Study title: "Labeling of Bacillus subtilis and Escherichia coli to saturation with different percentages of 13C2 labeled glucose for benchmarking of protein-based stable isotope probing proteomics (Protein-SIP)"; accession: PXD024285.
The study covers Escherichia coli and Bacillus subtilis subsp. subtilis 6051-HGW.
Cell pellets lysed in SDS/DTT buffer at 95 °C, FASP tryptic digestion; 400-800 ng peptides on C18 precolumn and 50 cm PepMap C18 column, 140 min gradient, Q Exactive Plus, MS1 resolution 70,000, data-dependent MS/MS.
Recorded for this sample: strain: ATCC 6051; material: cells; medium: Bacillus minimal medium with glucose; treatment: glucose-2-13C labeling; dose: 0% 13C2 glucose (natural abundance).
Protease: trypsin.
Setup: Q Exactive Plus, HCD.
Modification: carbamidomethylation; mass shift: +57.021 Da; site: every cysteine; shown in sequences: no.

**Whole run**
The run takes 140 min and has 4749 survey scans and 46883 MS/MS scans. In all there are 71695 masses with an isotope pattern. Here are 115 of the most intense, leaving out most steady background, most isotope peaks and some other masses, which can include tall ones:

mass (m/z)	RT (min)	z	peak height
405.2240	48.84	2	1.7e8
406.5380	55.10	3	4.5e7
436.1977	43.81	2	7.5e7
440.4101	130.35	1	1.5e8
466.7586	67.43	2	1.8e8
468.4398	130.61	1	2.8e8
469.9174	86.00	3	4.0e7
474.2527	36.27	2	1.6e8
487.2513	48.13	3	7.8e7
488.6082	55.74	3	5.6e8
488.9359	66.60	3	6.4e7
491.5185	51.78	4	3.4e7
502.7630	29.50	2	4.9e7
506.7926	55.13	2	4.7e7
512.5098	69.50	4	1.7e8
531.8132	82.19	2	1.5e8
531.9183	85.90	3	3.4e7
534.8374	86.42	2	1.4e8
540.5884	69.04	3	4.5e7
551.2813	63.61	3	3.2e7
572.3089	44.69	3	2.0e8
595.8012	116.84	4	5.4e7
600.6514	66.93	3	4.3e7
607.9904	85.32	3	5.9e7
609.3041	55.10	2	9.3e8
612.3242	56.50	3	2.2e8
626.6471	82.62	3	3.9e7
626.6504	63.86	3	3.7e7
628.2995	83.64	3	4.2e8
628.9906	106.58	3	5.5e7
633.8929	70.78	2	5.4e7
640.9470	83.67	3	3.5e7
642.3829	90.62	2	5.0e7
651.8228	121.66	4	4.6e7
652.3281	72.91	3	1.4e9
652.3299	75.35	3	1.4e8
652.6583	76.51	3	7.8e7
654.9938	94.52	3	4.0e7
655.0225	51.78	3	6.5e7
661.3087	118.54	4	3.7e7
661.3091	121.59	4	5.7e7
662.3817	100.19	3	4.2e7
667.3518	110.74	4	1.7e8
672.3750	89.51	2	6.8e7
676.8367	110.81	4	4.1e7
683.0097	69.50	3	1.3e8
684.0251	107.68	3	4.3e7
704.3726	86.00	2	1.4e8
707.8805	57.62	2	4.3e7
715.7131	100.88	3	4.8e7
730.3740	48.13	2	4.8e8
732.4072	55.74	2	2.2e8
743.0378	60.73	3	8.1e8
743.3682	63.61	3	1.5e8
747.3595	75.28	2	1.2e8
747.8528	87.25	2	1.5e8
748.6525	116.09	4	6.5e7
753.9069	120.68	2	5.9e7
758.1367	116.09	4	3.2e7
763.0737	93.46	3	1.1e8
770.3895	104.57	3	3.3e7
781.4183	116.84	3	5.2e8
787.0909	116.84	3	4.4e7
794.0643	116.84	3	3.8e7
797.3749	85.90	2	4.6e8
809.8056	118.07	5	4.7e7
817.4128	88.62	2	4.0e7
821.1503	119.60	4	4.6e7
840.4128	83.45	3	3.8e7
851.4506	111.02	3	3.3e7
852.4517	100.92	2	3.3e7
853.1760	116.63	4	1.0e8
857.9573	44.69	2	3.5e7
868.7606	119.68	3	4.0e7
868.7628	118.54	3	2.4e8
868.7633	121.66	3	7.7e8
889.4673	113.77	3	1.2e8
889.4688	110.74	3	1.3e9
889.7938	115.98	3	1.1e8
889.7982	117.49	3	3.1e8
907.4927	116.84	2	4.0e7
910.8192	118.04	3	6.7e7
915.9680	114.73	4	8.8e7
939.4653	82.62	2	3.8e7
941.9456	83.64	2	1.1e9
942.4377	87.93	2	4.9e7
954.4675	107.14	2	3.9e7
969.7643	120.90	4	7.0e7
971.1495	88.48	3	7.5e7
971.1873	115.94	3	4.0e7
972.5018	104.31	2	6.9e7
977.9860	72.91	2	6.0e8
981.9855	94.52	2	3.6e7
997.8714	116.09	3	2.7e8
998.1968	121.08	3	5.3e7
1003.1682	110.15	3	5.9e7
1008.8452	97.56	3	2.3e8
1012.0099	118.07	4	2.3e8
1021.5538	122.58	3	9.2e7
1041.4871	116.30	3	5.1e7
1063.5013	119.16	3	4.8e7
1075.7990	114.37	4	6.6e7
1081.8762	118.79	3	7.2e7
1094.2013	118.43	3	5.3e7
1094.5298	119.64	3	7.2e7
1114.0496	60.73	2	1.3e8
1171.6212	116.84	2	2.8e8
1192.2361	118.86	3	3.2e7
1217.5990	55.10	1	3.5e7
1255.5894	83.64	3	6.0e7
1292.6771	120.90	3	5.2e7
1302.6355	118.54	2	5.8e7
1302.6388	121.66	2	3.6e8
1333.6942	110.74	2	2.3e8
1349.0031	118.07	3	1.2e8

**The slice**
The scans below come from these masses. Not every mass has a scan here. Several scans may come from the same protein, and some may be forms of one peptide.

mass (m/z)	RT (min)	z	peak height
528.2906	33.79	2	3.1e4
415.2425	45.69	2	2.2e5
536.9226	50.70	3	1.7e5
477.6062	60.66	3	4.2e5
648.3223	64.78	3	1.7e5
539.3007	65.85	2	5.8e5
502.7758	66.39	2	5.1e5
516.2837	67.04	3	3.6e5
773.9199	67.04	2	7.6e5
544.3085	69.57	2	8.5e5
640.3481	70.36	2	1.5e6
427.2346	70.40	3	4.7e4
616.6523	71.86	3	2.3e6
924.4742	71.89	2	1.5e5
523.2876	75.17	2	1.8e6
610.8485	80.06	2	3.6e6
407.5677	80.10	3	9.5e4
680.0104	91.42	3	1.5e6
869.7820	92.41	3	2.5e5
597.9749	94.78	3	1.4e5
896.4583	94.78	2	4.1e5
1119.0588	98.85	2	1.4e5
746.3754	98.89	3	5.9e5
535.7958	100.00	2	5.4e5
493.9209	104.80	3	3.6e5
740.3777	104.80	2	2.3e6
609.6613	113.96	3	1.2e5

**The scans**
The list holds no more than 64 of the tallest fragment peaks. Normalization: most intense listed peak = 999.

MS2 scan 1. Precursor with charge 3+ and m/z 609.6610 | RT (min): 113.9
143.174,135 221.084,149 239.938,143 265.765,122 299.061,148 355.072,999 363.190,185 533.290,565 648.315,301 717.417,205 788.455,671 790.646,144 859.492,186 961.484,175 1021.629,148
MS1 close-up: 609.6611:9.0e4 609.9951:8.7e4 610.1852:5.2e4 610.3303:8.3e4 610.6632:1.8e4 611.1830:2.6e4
Marked peaks: 533.290 (y5), 648.315 (y6), 961.484 (y9)
Best match: ISLPENLVAELDGVAMR
Estimated confidence: 60%

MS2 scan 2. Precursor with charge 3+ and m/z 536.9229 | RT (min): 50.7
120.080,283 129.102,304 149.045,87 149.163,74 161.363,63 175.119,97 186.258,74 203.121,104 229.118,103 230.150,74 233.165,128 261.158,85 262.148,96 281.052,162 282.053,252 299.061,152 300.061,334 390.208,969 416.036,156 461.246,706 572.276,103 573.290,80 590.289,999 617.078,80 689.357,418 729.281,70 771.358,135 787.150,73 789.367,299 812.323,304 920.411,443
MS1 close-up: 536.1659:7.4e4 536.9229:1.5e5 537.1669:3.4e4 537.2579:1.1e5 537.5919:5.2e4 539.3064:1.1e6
Marked peaks: 175.119 (y1), 229.118 (internal VE), 230.150 (b2), 262.148 (y2), 390.208 (y4), 461.246 (y5), 572.276 (y6-18), 573.290 (b5), 590.289 (y6), 689.357 (y7), 771.358 (b7-18), 789.367 (b7), 920.411 (b8)
Best match: TKEDVDTMVEAGASR
Estimated confidence: 99%

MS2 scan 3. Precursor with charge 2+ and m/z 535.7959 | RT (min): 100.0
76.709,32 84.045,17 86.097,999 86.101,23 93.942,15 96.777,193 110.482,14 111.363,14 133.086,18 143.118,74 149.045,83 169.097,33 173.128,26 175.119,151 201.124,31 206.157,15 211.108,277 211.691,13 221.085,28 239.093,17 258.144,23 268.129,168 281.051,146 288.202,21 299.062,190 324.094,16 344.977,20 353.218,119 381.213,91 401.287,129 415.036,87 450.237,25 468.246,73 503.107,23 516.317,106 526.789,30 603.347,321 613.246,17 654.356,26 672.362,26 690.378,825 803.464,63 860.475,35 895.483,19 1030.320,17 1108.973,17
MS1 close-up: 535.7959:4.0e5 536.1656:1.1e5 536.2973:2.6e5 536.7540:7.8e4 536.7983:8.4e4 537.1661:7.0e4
Marked peaks: 86.097 (immonium L/I), 173.128 (internal LS-28), 175.119 (y1), 201.124 (internal LS), 211.108 (b2), 258.144 (internal GLS), 268.129 (b3), 288.202 (y2), 353.218 (a4), 381.213 (b4), 401.287 (y3), 450.237 (b5-18), 468.246 (b5), 516.317 (y4), 526.789 (p-18^2), 603.347 (y5), 672.362 (y6-18), 690.378 (y6), 803.464 (y7), 860.475 (y8)
Best match: LN[-17.0265]GLSSDLIR
Estimated confidence: 75%

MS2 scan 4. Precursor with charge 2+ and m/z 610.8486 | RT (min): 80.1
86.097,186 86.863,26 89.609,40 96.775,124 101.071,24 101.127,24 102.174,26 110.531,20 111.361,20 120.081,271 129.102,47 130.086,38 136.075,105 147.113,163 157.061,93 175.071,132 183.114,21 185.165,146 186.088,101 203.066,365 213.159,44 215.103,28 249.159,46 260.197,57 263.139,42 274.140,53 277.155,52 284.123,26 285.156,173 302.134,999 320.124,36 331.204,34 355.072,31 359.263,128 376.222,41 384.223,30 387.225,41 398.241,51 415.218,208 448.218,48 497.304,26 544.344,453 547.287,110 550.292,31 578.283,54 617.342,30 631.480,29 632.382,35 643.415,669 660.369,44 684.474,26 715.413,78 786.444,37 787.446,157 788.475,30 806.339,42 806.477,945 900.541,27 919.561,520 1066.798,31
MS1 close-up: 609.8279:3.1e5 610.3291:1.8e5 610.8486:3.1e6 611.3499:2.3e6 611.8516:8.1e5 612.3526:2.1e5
Marked peaks: 86.097 (immonium L/I), 101.071 (immonium Q), 129.102 (y1-18), 130.086 (y1-17), 136.075 (immonium Y), 147.113 (y1), 175.071 (a2), 185.165 (internal VL-28), 186.088 (internal GQ), 203.066 (b2), 213.159 (internal VL), 215.103 (internal DV), 249.159 (internal LY-28), 260.197 (y2), 263.139 (internal YV), 274.140 (a3), 277.155 (internal LY), 284.123 (b3-18), 285.156 (internal VGQ), 302.134 (b3), 359.263 (y3), 376.222 (internal VLY), 384.223 (internal VGQV), 387.225 (a4), 398.241 (internal GQVL), 415.218 (b4), 448.218 (internal YVGQ), 544.344 (y5), 578.283 (b5), 643.415 (y6), 806.477 (y7), 919.561 (y8)
Best match: SDVLYVGQVLK
Estimated confidence: 99%

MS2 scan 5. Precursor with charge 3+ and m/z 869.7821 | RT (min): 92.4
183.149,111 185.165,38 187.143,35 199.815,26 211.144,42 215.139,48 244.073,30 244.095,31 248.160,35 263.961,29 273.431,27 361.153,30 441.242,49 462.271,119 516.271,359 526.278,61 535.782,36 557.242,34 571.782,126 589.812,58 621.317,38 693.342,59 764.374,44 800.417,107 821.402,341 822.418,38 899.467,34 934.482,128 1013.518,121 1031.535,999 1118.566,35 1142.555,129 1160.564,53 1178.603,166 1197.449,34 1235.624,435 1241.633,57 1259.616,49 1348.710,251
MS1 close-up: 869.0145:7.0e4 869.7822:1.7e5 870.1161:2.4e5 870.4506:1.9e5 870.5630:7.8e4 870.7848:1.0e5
Marked peaks: 183.149 (internal PL-28), 211.144 (internal PL), 215.139 (a2), 248.160 (y2), 361.153 (internal VCT), 441.242 (b9-18^2), 516.271 (y10^2), 571.782 (b11-18^2), 589.812 (y11^2), 621.317 (b12-18^2), 693.342 (y6), 764.374 (y7), 800.417 (b8), 821.402 (y8), 899.467 (b9), 934.482 (y9), 1013.518 (y10-18), 1031.535 (y10), 1142.555 (b11-18), 1160.564 (b11), 1178.603 (y11), 1235.624 (y12), 1241.633 (b12-18), 1259.616 (b12), 1348.710 (y13)
Best match: ELKGTGVDVCTVIGFPLGANTTETK
Estimated confidence: 99%

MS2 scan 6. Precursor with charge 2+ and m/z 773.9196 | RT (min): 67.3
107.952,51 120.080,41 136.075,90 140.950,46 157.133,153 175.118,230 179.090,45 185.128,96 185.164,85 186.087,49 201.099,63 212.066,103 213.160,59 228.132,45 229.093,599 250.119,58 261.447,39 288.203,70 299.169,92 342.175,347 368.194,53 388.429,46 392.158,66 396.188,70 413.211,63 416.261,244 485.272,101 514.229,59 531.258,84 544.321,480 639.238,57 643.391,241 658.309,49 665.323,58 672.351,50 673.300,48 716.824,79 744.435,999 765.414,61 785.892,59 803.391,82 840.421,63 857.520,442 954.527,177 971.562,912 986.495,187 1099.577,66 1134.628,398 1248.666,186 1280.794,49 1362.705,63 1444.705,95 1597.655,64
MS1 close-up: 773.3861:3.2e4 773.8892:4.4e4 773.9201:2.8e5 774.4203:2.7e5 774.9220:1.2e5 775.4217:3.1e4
Marked peaks: 136.075 (immonium Y), 157.133 (a2), 175.118 (y1), 185.128 (b2), 186.087 (internal AN), 201.099 (internal NN-28), 228.132 (internal NL), 229.093 (internal NN), 288.203 (y2), 299.169 (b3), 392.158 (internal NNY), 396.188 (b4-17), 413.211 (b4), 416.261 (y3), 544.321 (y4), 643.391 (y5), 673.300 (b6-17), 744.435 (y6), 765.414 (p-17^2), 857.520 (y7), 954.527 (y8-17), 971.562 (y8), 986.495 (b9-17), 1134.628 (y9), 1248.666 (y10), 1362.705 (y11)
Best match: IANNYNLTVQQIR
Estimated confidence: 99%

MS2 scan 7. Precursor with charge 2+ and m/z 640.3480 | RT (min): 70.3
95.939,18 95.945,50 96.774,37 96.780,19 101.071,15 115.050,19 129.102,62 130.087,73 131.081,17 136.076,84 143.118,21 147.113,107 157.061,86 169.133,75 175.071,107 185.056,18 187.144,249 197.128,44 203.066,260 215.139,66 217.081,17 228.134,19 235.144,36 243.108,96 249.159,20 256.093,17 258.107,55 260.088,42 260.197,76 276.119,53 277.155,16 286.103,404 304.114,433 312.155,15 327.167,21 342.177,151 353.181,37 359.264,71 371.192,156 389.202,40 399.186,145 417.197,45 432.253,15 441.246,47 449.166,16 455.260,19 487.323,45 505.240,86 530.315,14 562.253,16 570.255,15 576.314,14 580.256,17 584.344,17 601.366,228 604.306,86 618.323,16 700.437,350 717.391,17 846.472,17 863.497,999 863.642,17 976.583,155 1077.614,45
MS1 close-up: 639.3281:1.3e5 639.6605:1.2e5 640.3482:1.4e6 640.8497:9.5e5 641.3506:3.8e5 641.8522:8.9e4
Marked peaks: 101.071 (immonium Q), 129.102 (y1-18), 130.087 (y1-17), 136.076 (immonium Y), 147.113 (y1), 175.071 (a2), 185.056 (b2-18), 187.144 (internal TI-28), 197.128 (internal TI-18), 203.066 (b2), 215.139 (internal TI), 217.081 (internal DT), 228.134 (internal QV), 243.108 (internal NQ), 249.159 (internal IY-28), 260.197 (y2), 276.119 (a3), 277.155 (internal IY), 286.103 (b3-18), 304.114 (b3), 342.177 (internal VNQ), 359.264 (y3), 389.202 (a4), 399.186 (b4-18), 417.197 (b4), 432.253 (y7^2), 441.246 (internal VNQV), 455.260 (internal NQVL), 487.323 (y4), 505.240 (internal YVNQ), 530.315 (y9-18^2), 562.253 (b5-18), 580.256 (b5), 584.344 (y5-17), 601.366 (y5), 700.437 (y6), 846.472 (y7-17), 863.497 (y7), 976.583 (y8)
Best match: SDTIYVNQVLK
Estimated confidence: 99%

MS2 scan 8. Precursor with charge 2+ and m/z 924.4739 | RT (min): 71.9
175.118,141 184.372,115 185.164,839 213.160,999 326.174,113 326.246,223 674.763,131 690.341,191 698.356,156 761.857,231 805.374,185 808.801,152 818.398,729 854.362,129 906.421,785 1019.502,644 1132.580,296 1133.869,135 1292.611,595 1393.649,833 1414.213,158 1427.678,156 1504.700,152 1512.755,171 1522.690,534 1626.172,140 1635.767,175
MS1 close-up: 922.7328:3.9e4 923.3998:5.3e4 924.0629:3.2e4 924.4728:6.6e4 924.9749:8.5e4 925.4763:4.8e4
Marked peaks: 175.118 (y1), 185.164 (a2), 213.160 (b2), 326.246 (b3), 690.341 (y5), 698.356 (b6-18), 761.857 (y12^2), 805.374 (y6), 818.398 (y13^2), 906.421 (y7), 1019.502 (y8), 1132.580 (y9), 1292.611 (y10), 1393.649 (y11), 1504.700 (y12-18), 1522.690 (y12), 1635.767 (y13)
Best match: VIIETCLLTDEEKER
Estimated confidence: 99%

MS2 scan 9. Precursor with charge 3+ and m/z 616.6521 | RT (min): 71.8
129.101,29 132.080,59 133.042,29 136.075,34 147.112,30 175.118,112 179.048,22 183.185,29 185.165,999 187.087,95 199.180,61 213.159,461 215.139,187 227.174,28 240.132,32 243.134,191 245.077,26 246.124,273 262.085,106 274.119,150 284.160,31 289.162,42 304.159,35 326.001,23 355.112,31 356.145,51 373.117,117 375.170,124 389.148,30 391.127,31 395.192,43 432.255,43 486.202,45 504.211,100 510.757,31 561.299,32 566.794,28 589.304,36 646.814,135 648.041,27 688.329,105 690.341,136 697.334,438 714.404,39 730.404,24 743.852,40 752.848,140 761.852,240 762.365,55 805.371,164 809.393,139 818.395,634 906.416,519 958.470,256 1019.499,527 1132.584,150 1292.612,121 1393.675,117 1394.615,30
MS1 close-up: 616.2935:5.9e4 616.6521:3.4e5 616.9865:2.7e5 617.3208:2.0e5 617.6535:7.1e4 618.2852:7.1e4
The same neutral mass as scan 8, in a different charge state and at about the same time. The peaks in common include that scan's y6, y7, y8, y9, y10, y11, y12^2 and y13^2.
Marked peaks: 133.042 (immonium C(cam)), 175.118 (y1), 185.165 (a2), 199.180 (internal II-28), 213.159 (b2), 215.139 (internal LT), 227.174 (internal II), 243.134 (internal IE), 245.077 (internal DE), 246.124 (internal CL-28), 262.085 (internal TC), 274.119 (internal CL), 304.159 (y2), 373.117 (internal ETC-18), 375.170 (internal TCL), 391.127 (internal ETC), 432.255 (y3), 504.211 (internal IETC), 561.299 (y4), 566.794 (y9^2), 646.814 (y10^2), 688.329 (y11-18^2), 690.341 (y5), 697.334 (y11^2), 752.848 (y12-18^2), 761.852 (y12^2), 805.371 (y6), 809.393 (y13-18^2), 818.395 (y13^2), 906.416 (y7), 1019.499 (y8), 1132.584 (y9), 1292.612 (y10), 1393.675 (y11)
Best match: VIIETCLLTDEEKER
Estimated confidence: 99%

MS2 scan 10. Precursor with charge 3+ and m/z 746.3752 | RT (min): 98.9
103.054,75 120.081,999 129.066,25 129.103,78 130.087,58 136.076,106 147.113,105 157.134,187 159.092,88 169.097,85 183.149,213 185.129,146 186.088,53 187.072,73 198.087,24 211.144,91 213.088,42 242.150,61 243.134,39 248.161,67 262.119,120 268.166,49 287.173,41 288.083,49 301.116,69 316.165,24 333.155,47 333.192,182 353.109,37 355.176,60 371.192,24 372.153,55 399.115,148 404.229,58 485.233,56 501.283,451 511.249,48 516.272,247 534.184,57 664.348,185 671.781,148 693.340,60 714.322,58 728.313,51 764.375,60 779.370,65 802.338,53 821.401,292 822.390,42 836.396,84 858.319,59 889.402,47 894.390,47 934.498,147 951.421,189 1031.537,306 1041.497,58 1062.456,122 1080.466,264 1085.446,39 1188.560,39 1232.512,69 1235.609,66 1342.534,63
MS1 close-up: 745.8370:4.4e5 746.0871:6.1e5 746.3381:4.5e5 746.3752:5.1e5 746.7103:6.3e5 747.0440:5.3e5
Relative to scan 5, the neutral mass is about 370.22 Da lighter. The peaks in common include that scan's y2, y6, y7, y8, y10 and y10^2. Shifted by that mass: that scan's b12 to 889.402 (b9 here).
Marked peaks: 120.081 (immonium F), 129.103 (y1-18), 130.087 (y1-17), 147.113 (y1), 198.087 (b3-18), 242.150 (internal LGA), 248.161 (y2), 268.166 (internal PLG), 371.192 (internal GVDV), 511.249 (b6-18), 516.272 (y10^2), 693.340 (y6), 764.375 (y7), 821.401 (y8), 889.402 (b9), 1031.537 (y10), 1041.497 (b11-18), 1188.560 (b12-18)
Best match: GTGVDVCTVIGFPLGANTTETK
Estimated confidence: 90%

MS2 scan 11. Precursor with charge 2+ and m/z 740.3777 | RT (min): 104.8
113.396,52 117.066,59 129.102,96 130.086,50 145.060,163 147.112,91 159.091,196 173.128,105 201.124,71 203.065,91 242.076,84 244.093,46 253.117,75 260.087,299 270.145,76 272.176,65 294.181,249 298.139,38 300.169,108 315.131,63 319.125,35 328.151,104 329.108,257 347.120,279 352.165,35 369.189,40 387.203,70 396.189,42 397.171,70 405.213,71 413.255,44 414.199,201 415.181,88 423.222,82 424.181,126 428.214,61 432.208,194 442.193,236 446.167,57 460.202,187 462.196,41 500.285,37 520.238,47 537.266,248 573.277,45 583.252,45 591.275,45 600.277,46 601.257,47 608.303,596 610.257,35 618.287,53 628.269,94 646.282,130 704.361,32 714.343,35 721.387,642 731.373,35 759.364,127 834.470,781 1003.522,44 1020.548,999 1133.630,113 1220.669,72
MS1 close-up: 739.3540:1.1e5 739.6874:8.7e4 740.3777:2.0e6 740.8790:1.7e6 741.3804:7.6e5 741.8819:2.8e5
Marked peaks: 117.066 (a2), 129.102 (y1-18), 130.086 (y1-17), 145.060 (b2), 147.112 (y1), 159.091 (immonium W), 173.128 (internal SL-28), 201.124 (internal SL), 203.065 (internal DS), 242.076 (b3-18), 244.093 (internal NE), 260.087 (b3), 272.176 (internal LW-28), 294.181 (y2), 300.169 (internal LW), 315.131 (internal ANE), 319.125 (a4), 329.108 (b4-18), 347.120 (b4), 369.189 (internal SLW-18), 387.203 (internal SLW), 405.213 (y3-18), 413.255 (internal LWL), 423.222 (y3), 428.214 (internal IANE), 432.208 (a5), 442.193 (b5-18), 460.202 (b5), 462.196 (internal ANEF), 500.285 (internal SLWL), 520.238 (y4-17), 537.266 (y4), 591.275 (y5-17), 608.303 (y5), 618.287 (a6), 628.269 (b6-18), 646.282 (b6), 704.361 (y6-17), 721.387 (y6), 731.373 (p-18^2), 759.364 (b7), 834.470 (y7), 1003.522 (y8-17), 1020.548 (y8), 1133.630 (y9), 1220.669 (y10)
Best match: SGDSLWLIANEFK
Estimated confidence: 99%

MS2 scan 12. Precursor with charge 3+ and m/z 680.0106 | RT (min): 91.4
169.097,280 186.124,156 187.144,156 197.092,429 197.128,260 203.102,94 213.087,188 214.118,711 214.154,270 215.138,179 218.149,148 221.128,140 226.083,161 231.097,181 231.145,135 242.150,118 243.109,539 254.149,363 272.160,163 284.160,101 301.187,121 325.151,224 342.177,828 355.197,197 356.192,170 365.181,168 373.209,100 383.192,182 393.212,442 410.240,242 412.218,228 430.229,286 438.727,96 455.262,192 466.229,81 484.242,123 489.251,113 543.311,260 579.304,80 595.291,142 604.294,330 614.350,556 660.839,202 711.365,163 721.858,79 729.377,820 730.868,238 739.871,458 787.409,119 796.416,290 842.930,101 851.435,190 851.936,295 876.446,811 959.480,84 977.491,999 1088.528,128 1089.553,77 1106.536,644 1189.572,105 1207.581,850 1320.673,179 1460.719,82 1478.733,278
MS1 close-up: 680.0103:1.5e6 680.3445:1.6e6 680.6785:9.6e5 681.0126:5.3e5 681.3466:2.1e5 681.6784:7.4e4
Marked peaks: nothing assigned
Best match: unidentified

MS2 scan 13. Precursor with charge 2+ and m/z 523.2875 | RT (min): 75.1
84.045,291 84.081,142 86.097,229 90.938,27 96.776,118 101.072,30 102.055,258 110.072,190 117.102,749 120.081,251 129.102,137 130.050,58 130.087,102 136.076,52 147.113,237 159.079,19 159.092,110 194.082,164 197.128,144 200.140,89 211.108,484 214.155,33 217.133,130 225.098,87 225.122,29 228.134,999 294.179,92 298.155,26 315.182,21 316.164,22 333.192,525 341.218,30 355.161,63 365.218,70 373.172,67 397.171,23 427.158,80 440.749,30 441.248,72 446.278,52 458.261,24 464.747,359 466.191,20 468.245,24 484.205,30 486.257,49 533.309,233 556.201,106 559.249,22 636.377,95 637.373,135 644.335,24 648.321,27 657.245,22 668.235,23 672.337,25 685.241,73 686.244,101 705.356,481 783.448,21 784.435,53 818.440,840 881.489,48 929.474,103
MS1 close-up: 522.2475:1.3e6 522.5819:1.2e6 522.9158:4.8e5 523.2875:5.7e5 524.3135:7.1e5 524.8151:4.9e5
Marked peaks: 84.045 (immonium Q-17), 84.081 (immonium K-17), 86.097 (immonium L/I), 101.072 (immonium Q), 129.102 (y1-18), 130.087 (y1-17), 147.113 (y1), 159.092 (immonium W), 200.140 (a2), 211.108 (b2-17), 228.134 (b2), 315.182 (y2-18), 316.164 (y2-17), 333.192 (y2), 341.218 (b3), 373.172 (internal LGDS), 446.278 (y3), 464.747 (y8-18^2), 533.309 (y4), 705.356 (y6), 818.440 (y7), 929.474 (y8-17)
Best match: VQLGDSLWK
Estimated confidence: 99%
Another precursor seems to contribute: HSSDEEPFSALAFK (3+), giving 225.098 (b2), 294.179 (y2), 365.218 (y3), 427.158 (b4), 556.201 (b5), 685.241 (b6)

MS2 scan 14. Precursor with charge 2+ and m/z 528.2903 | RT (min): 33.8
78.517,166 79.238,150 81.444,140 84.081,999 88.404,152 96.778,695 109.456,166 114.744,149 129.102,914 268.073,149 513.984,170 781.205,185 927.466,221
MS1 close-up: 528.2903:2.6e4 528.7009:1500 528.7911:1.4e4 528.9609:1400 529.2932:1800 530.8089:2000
Marked peaks: 84.081 (immonium K-17), 129.102 (y1-18), 927.466 (y9)
Best match: KSGSSVYTVK
Estimated confidence: 60%

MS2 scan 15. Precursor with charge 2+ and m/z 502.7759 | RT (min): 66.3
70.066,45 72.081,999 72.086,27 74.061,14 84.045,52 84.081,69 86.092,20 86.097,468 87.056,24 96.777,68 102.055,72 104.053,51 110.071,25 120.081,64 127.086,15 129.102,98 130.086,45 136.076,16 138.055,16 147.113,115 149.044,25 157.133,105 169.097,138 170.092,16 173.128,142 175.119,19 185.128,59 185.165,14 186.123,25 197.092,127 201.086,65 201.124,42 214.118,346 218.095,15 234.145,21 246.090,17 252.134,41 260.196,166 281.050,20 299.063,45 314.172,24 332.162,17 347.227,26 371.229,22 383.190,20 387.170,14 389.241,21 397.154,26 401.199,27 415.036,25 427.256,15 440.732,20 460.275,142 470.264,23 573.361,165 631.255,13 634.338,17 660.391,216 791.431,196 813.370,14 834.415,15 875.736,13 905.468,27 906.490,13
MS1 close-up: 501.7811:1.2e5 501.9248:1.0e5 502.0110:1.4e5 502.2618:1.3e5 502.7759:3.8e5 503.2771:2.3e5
Marked peaks: 72.081 (immonium V), 84.045 (immonium E-18), 84.081 (immonium K-17), 86.097 (immonium L/I), 87.056 (immonium N), 102.055 (immonium E), 104.053 (immonium M), 129.102 (y1-18), 130.086 (y1-17), 147.113 (y1), 157.133 (internal IA-28), 173.128 (internal SI-28), 185.128 (internal IA), 186.123 (a2), 197.092 (b2-17), 201.086 (internal AE), 201.124 (internal SI), 214.118 (b2), 218.095 (internal NM-28), 246.090 (internal NM), 260.196 (y2), 314.172 (internal IAE), 332.162 (internal MSI), 371.229 (y3-18), 389.241 (y3), 401.199 (internal SIAE), 427.256 (internal IAEL), 460.275 (y4), 573.361 (y5), 660.391 (y6), 791.431 (y7), 905.468 (y8)
Best match: VNMSIAELK
Estimated confidence: 99%

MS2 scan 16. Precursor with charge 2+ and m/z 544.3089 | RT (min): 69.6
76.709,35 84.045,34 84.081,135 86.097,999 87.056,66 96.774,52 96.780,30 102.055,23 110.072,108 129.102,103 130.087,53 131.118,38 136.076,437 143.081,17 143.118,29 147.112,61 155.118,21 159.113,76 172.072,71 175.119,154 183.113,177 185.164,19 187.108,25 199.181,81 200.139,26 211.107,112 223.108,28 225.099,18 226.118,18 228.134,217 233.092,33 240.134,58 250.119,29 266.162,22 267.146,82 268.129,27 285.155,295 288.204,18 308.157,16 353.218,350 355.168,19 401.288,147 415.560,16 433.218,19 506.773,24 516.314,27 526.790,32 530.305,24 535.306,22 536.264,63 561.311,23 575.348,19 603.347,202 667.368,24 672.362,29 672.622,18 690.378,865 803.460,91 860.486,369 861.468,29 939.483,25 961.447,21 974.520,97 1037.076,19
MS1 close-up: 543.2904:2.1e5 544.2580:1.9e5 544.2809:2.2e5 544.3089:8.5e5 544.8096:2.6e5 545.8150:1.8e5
Marked peaks: 86.097 (immonium L/I), 87.056 (immonium N), 172.072 (internal NG), 175.119 (y1), 200.139 (a2), 211.107 (b2-17), 228.134 (b2), 267.146 (b3-18), 268.129 (b3-17), 285.155 (b3), 288.204 (y2), 401.288 (y3), 516.314 (y4), 535.306 (p-18^2), 603.347 (y5), 672.362 (y6-18), 690.378 (y6), 803.460 (y7), 860.486 (y8), 974.520 (y9)
Best match: LNGLSSDLIR
Estimated confidence: 99%

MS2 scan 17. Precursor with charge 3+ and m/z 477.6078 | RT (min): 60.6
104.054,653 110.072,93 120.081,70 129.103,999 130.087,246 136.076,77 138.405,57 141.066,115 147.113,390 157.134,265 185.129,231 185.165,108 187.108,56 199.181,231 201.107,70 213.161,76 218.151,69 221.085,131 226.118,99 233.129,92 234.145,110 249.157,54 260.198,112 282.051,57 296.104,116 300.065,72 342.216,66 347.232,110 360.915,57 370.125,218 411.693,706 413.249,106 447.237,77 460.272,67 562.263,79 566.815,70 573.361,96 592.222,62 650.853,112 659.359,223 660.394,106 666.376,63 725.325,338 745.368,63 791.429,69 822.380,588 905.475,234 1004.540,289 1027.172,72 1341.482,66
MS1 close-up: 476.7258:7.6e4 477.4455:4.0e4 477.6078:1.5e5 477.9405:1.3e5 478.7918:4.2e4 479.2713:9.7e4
Relative to scan 15, this peptide measures about 426.26 Da heavier. Recurring here: that scan's y1, y2, y4, y5, y6, y7 and y8.
Marked peaks: 104.054 (immonium M), 129.103 (y1-18), 130.087 (y1-17), 147.113 (y1), 157.134 (a2), 185.129 (b2), 260.198 (y2), 342.216 (internal NKV), 413.249 (internal ANKV), 460.272 (y4), 566.815 (y10^2), 573.361 (y5), 650.853 (y12-17^2), 659.359 (y12^2), 660.394 (y6), 791.429 (y7), 905.475 (y8), 1004.540 (y9)
Best match: IANKVNMSIAELK
Estimated confidence: 99%

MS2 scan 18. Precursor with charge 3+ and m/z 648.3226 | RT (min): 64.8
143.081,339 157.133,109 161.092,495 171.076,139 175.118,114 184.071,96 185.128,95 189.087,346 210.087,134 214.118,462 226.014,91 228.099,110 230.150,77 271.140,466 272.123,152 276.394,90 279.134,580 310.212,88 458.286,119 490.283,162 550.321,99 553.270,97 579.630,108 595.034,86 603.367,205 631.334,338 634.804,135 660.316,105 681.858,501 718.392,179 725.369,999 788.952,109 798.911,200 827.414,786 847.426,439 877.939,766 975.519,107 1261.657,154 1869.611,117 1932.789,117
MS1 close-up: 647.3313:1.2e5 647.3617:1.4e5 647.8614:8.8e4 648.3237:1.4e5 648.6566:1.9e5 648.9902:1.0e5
Marked peaks: 157.133 (internal IA-28), 161.092 (a2), 171.076 (b2-18), 175.118 (y1), 185.128 (internal IA), 189.087 (b2), 230.150 (internal TK), 272.123 (b3-18), 490.283 (y4), 603.367 (y5), 631.334 (y12^2), 681.858 (y13^2), 718.392 (y6), 725.369 (y14^2), 798.911 (y15^2), 827.414 (y16^2), 847.426 (y7), 877.939 (y17^2), 975.519 (y8), 1261.657 (y12)
Best match: TSTGFSTGGATKEDIALMR
Estimated confidence: 99%

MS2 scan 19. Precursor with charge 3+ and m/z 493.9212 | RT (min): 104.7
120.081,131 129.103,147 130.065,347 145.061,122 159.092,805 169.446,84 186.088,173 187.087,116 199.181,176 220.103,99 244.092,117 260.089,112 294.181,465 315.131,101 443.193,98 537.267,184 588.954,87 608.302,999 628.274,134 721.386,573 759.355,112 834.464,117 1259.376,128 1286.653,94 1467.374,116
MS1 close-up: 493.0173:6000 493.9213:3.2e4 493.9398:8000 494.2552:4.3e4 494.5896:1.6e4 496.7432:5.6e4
Same neutral mass as scan 11, at another charge and at about the same time. Recurring here: scan 11's b2, b3, b7, y2, y4, y5, y6 and y7.
Marked peaks: 120.081 (immonium F), 129.103 (y1-18), 145.061 (b2), 159.092 (immonium W), 186.088 (internal AN), 244.092 (internal NE), 260.089 (b3), 294.181 (y2), 315.131 (internal ANE), 537.267 (y4), 608.302 (y5), 628.274 (b6-18), 721.386 (y6), 759.355 (b7), 834.464 (y7)
Best match: SGDSLWLIANEFK
Estimated confidence: 99%

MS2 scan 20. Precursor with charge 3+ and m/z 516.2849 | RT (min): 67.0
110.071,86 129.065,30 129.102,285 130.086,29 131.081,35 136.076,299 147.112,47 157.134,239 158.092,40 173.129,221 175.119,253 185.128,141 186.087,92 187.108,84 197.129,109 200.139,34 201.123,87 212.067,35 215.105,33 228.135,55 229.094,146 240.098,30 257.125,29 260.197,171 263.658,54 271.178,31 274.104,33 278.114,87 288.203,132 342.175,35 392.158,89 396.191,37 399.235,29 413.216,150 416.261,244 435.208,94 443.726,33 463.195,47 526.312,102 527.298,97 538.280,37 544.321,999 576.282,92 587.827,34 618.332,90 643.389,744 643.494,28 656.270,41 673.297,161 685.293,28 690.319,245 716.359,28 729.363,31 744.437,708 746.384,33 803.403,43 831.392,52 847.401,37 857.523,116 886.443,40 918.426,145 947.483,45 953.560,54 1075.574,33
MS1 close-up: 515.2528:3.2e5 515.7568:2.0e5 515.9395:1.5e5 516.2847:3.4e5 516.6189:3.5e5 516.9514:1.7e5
The same neutral mass as scan 6, at another charge and at about the same time. Recurring here: that scan's b4, y1, y2, y3, y4, y5, y6 and y7.
Marked peaks: 136.076 (immonium Y), 157.134 (a2), 158.092 (y1-17), 173.129 (internal TV-28), 175.119 (y1), 185.128 (b2), 186.087 (internal AN), 200.139 (internal NL-28), 201.123 (internal TV), 228.135 (internal NL), 229.094 (internal NN), 257.125 (internal QQ), 271.178 (a3), 278.114 (internal NY), 288.203 (y2), 392.158 (internal NNY), 396.191 (b4-17), 399.235 (y3-17), 413.216 (b4), 416.261 (y3), 463.195 (internal ANNY), 526.312 (y4-18), 527.298 (y4-17), 544.321 (y4), 576.282 (b5), 643.389 (y5), 673.297 (b6-17), 690.319 (b6), 744.437 (y6), 803.403 (b7), 857.523 (y7), 886.443 (b8-18), 953.560 (y8-18)
Best match: IANNYNLTVQQIR
Estimated confidence: 99%

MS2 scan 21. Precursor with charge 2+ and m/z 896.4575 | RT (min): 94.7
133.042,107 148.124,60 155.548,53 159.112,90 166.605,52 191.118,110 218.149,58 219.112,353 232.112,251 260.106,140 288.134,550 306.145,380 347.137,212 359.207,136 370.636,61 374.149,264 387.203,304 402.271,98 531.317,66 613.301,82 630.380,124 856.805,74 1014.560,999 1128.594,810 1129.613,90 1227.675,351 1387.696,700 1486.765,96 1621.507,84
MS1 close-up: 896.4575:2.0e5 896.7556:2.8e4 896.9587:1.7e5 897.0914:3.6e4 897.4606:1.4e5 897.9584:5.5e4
Marked peaks: 133.042 (immonium C(cam)), 191.118 (a2), 218.149 (y2), 219.112 (b2), 232.112 (internal VC-28), 260.106 (internal VC), 288.134 (b3-18), 306.145 (b3), 347.137 (internal SVC), 374.149 (internal CVN), 387.203 (b4-18), 402.271 (y4), 531.317 (y5), 613.301 (internal PTWVE), 630.380 (y6), 1014.560 (y9), 1128.594 (y10), 1227.675 (y11), 1387.696 (y12), 1486.765 (y13)
Best match: FASVCVNPTWVELAAK
Estimated confidence: 99%

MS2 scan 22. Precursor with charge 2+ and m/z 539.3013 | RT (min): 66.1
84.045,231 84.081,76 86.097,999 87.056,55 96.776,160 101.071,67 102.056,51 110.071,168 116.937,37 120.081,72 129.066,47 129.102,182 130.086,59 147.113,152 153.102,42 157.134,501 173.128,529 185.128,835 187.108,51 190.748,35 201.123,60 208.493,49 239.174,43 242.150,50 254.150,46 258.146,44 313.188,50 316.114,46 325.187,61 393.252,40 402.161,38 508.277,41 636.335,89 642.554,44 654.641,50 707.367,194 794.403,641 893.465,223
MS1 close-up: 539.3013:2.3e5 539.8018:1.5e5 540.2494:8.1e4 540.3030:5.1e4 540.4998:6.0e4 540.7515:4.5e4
Marked peaks: 84.081 (immonium K-17), 86.097 (immonium L/I), 101.071 (internal AG-28), 120.081 (immonium F), 129.066 (internal AG), 129.102 (y1-18), 130.086 (y1-17), 147.113 (y1), 157.134 (a2), 185.128 (b2), 187.108 (internal VS), 258.146 (internal AVS), 393.252 (y3), 508.277 (y4), 636.335 (y6), 707.367 (y7), 794.403 (y8), 893.465 (y9)
Best match: LAVSAGADFVK
Estimated confidence: 99%

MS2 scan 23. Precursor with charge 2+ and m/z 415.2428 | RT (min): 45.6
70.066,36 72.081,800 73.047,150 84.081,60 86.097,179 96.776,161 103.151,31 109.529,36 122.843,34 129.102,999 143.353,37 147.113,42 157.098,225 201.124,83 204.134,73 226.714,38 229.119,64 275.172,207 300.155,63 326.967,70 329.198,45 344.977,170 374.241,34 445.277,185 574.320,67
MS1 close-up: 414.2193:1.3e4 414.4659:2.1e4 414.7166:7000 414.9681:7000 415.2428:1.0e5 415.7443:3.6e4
Marked peaks: 72.081 (immonium V), 84.081 (immonium K-17), 129.102 (a2), 147.113 (y1), 157.098 (b2), 201.124 (internal VE-28), 204.134 (y2), 229.119 (internal VE), 275.172 (y3), 300.155 (internal VEA), 374.241 (y4), 445.277 (y5), 574.320 (y6)
Best match: GVVEAVAGK
Estimated confidence: 95%

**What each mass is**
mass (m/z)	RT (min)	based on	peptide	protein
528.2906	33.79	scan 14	KSGSSVYTVK (uncertain)	lytF, if the peptide is right
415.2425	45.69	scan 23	GVVEAVAGK	deoC
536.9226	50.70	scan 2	TKEDVDTMVEAGASR	deoC
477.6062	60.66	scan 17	IANKVNMSIAELK	lytF
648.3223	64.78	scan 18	TSTGFSTGGATKEDIALMR	deoC
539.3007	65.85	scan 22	LAVSAGADFVK	deoC
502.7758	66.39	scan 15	VNMSIAELK	lytF
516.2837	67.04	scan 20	IANNYNLTVQQIR	lytF
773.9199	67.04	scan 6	IANNYNLTVQQIR	lytF
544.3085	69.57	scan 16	LNGLSSDLIR	lytF
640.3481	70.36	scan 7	SDTIYVNQVLK	lytF
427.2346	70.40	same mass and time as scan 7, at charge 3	SDTIYVNQVLK	lytF
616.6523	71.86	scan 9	VIIETCLLTDEEKER	deoC
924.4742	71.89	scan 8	VIIETCLLTDEEKER	deoC
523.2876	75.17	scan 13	VQLGDSLWK	lytF
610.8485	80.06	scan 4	SDVLYVGQVLK	lytF
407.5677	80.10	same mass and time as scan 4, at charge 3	SDVLYVGQVLK	lytF
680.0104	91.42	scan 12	no label	-
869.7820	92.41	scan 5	ELKGTGVDVCTVIGFPLGANTTETK	deoC
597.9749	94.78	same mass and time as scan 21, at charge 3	FASVCVNPTWVELAAK	deoC
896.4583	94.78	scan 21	FASVCVNPTWVELAAK	deoC
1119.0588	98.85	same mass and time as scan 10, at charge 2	GTGVDVCTVIGFPLGANTTETK	deoC
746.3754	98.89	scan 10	GTGVDVCTVIGFPLGANTTETK	deoC
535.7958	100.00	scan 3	LN[-17.0265]GLSSDLIR (uncertain)	lytF, if the peptide is right
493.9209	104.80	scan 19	SGDSLWLIANEFK	lytF
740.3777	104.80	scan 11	SGDSLWLIANEFK	lytF
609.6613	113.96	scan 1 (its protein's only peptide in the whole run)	ISLPENLVAELDGVAMR (uncertain)	ndoAI, if the peptide is right (rests on one peptide)

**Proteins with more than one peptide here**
- Scans 2, 5, 8, 9, 10, 18, 21, 22 and 23: 8 peptides of Deoxyribose-phosphate aldolase (deoC, P39121). These scans cover residues 33-73, 111-119, 124-138, 142-171 and 188-202 of its 223 residues.
- Scans 4, 6, 7, 11, 13, 15, 16, 17, 19 and 20: 8 peptides of Peptidoglycan endopeptidase LytF (lytF, O07532). These scans cover residues 98-110, 119-128, 178-199, 206-216, 253-265 and 272-282 of its 488 residues. Scans 3 and 14 may belong here too.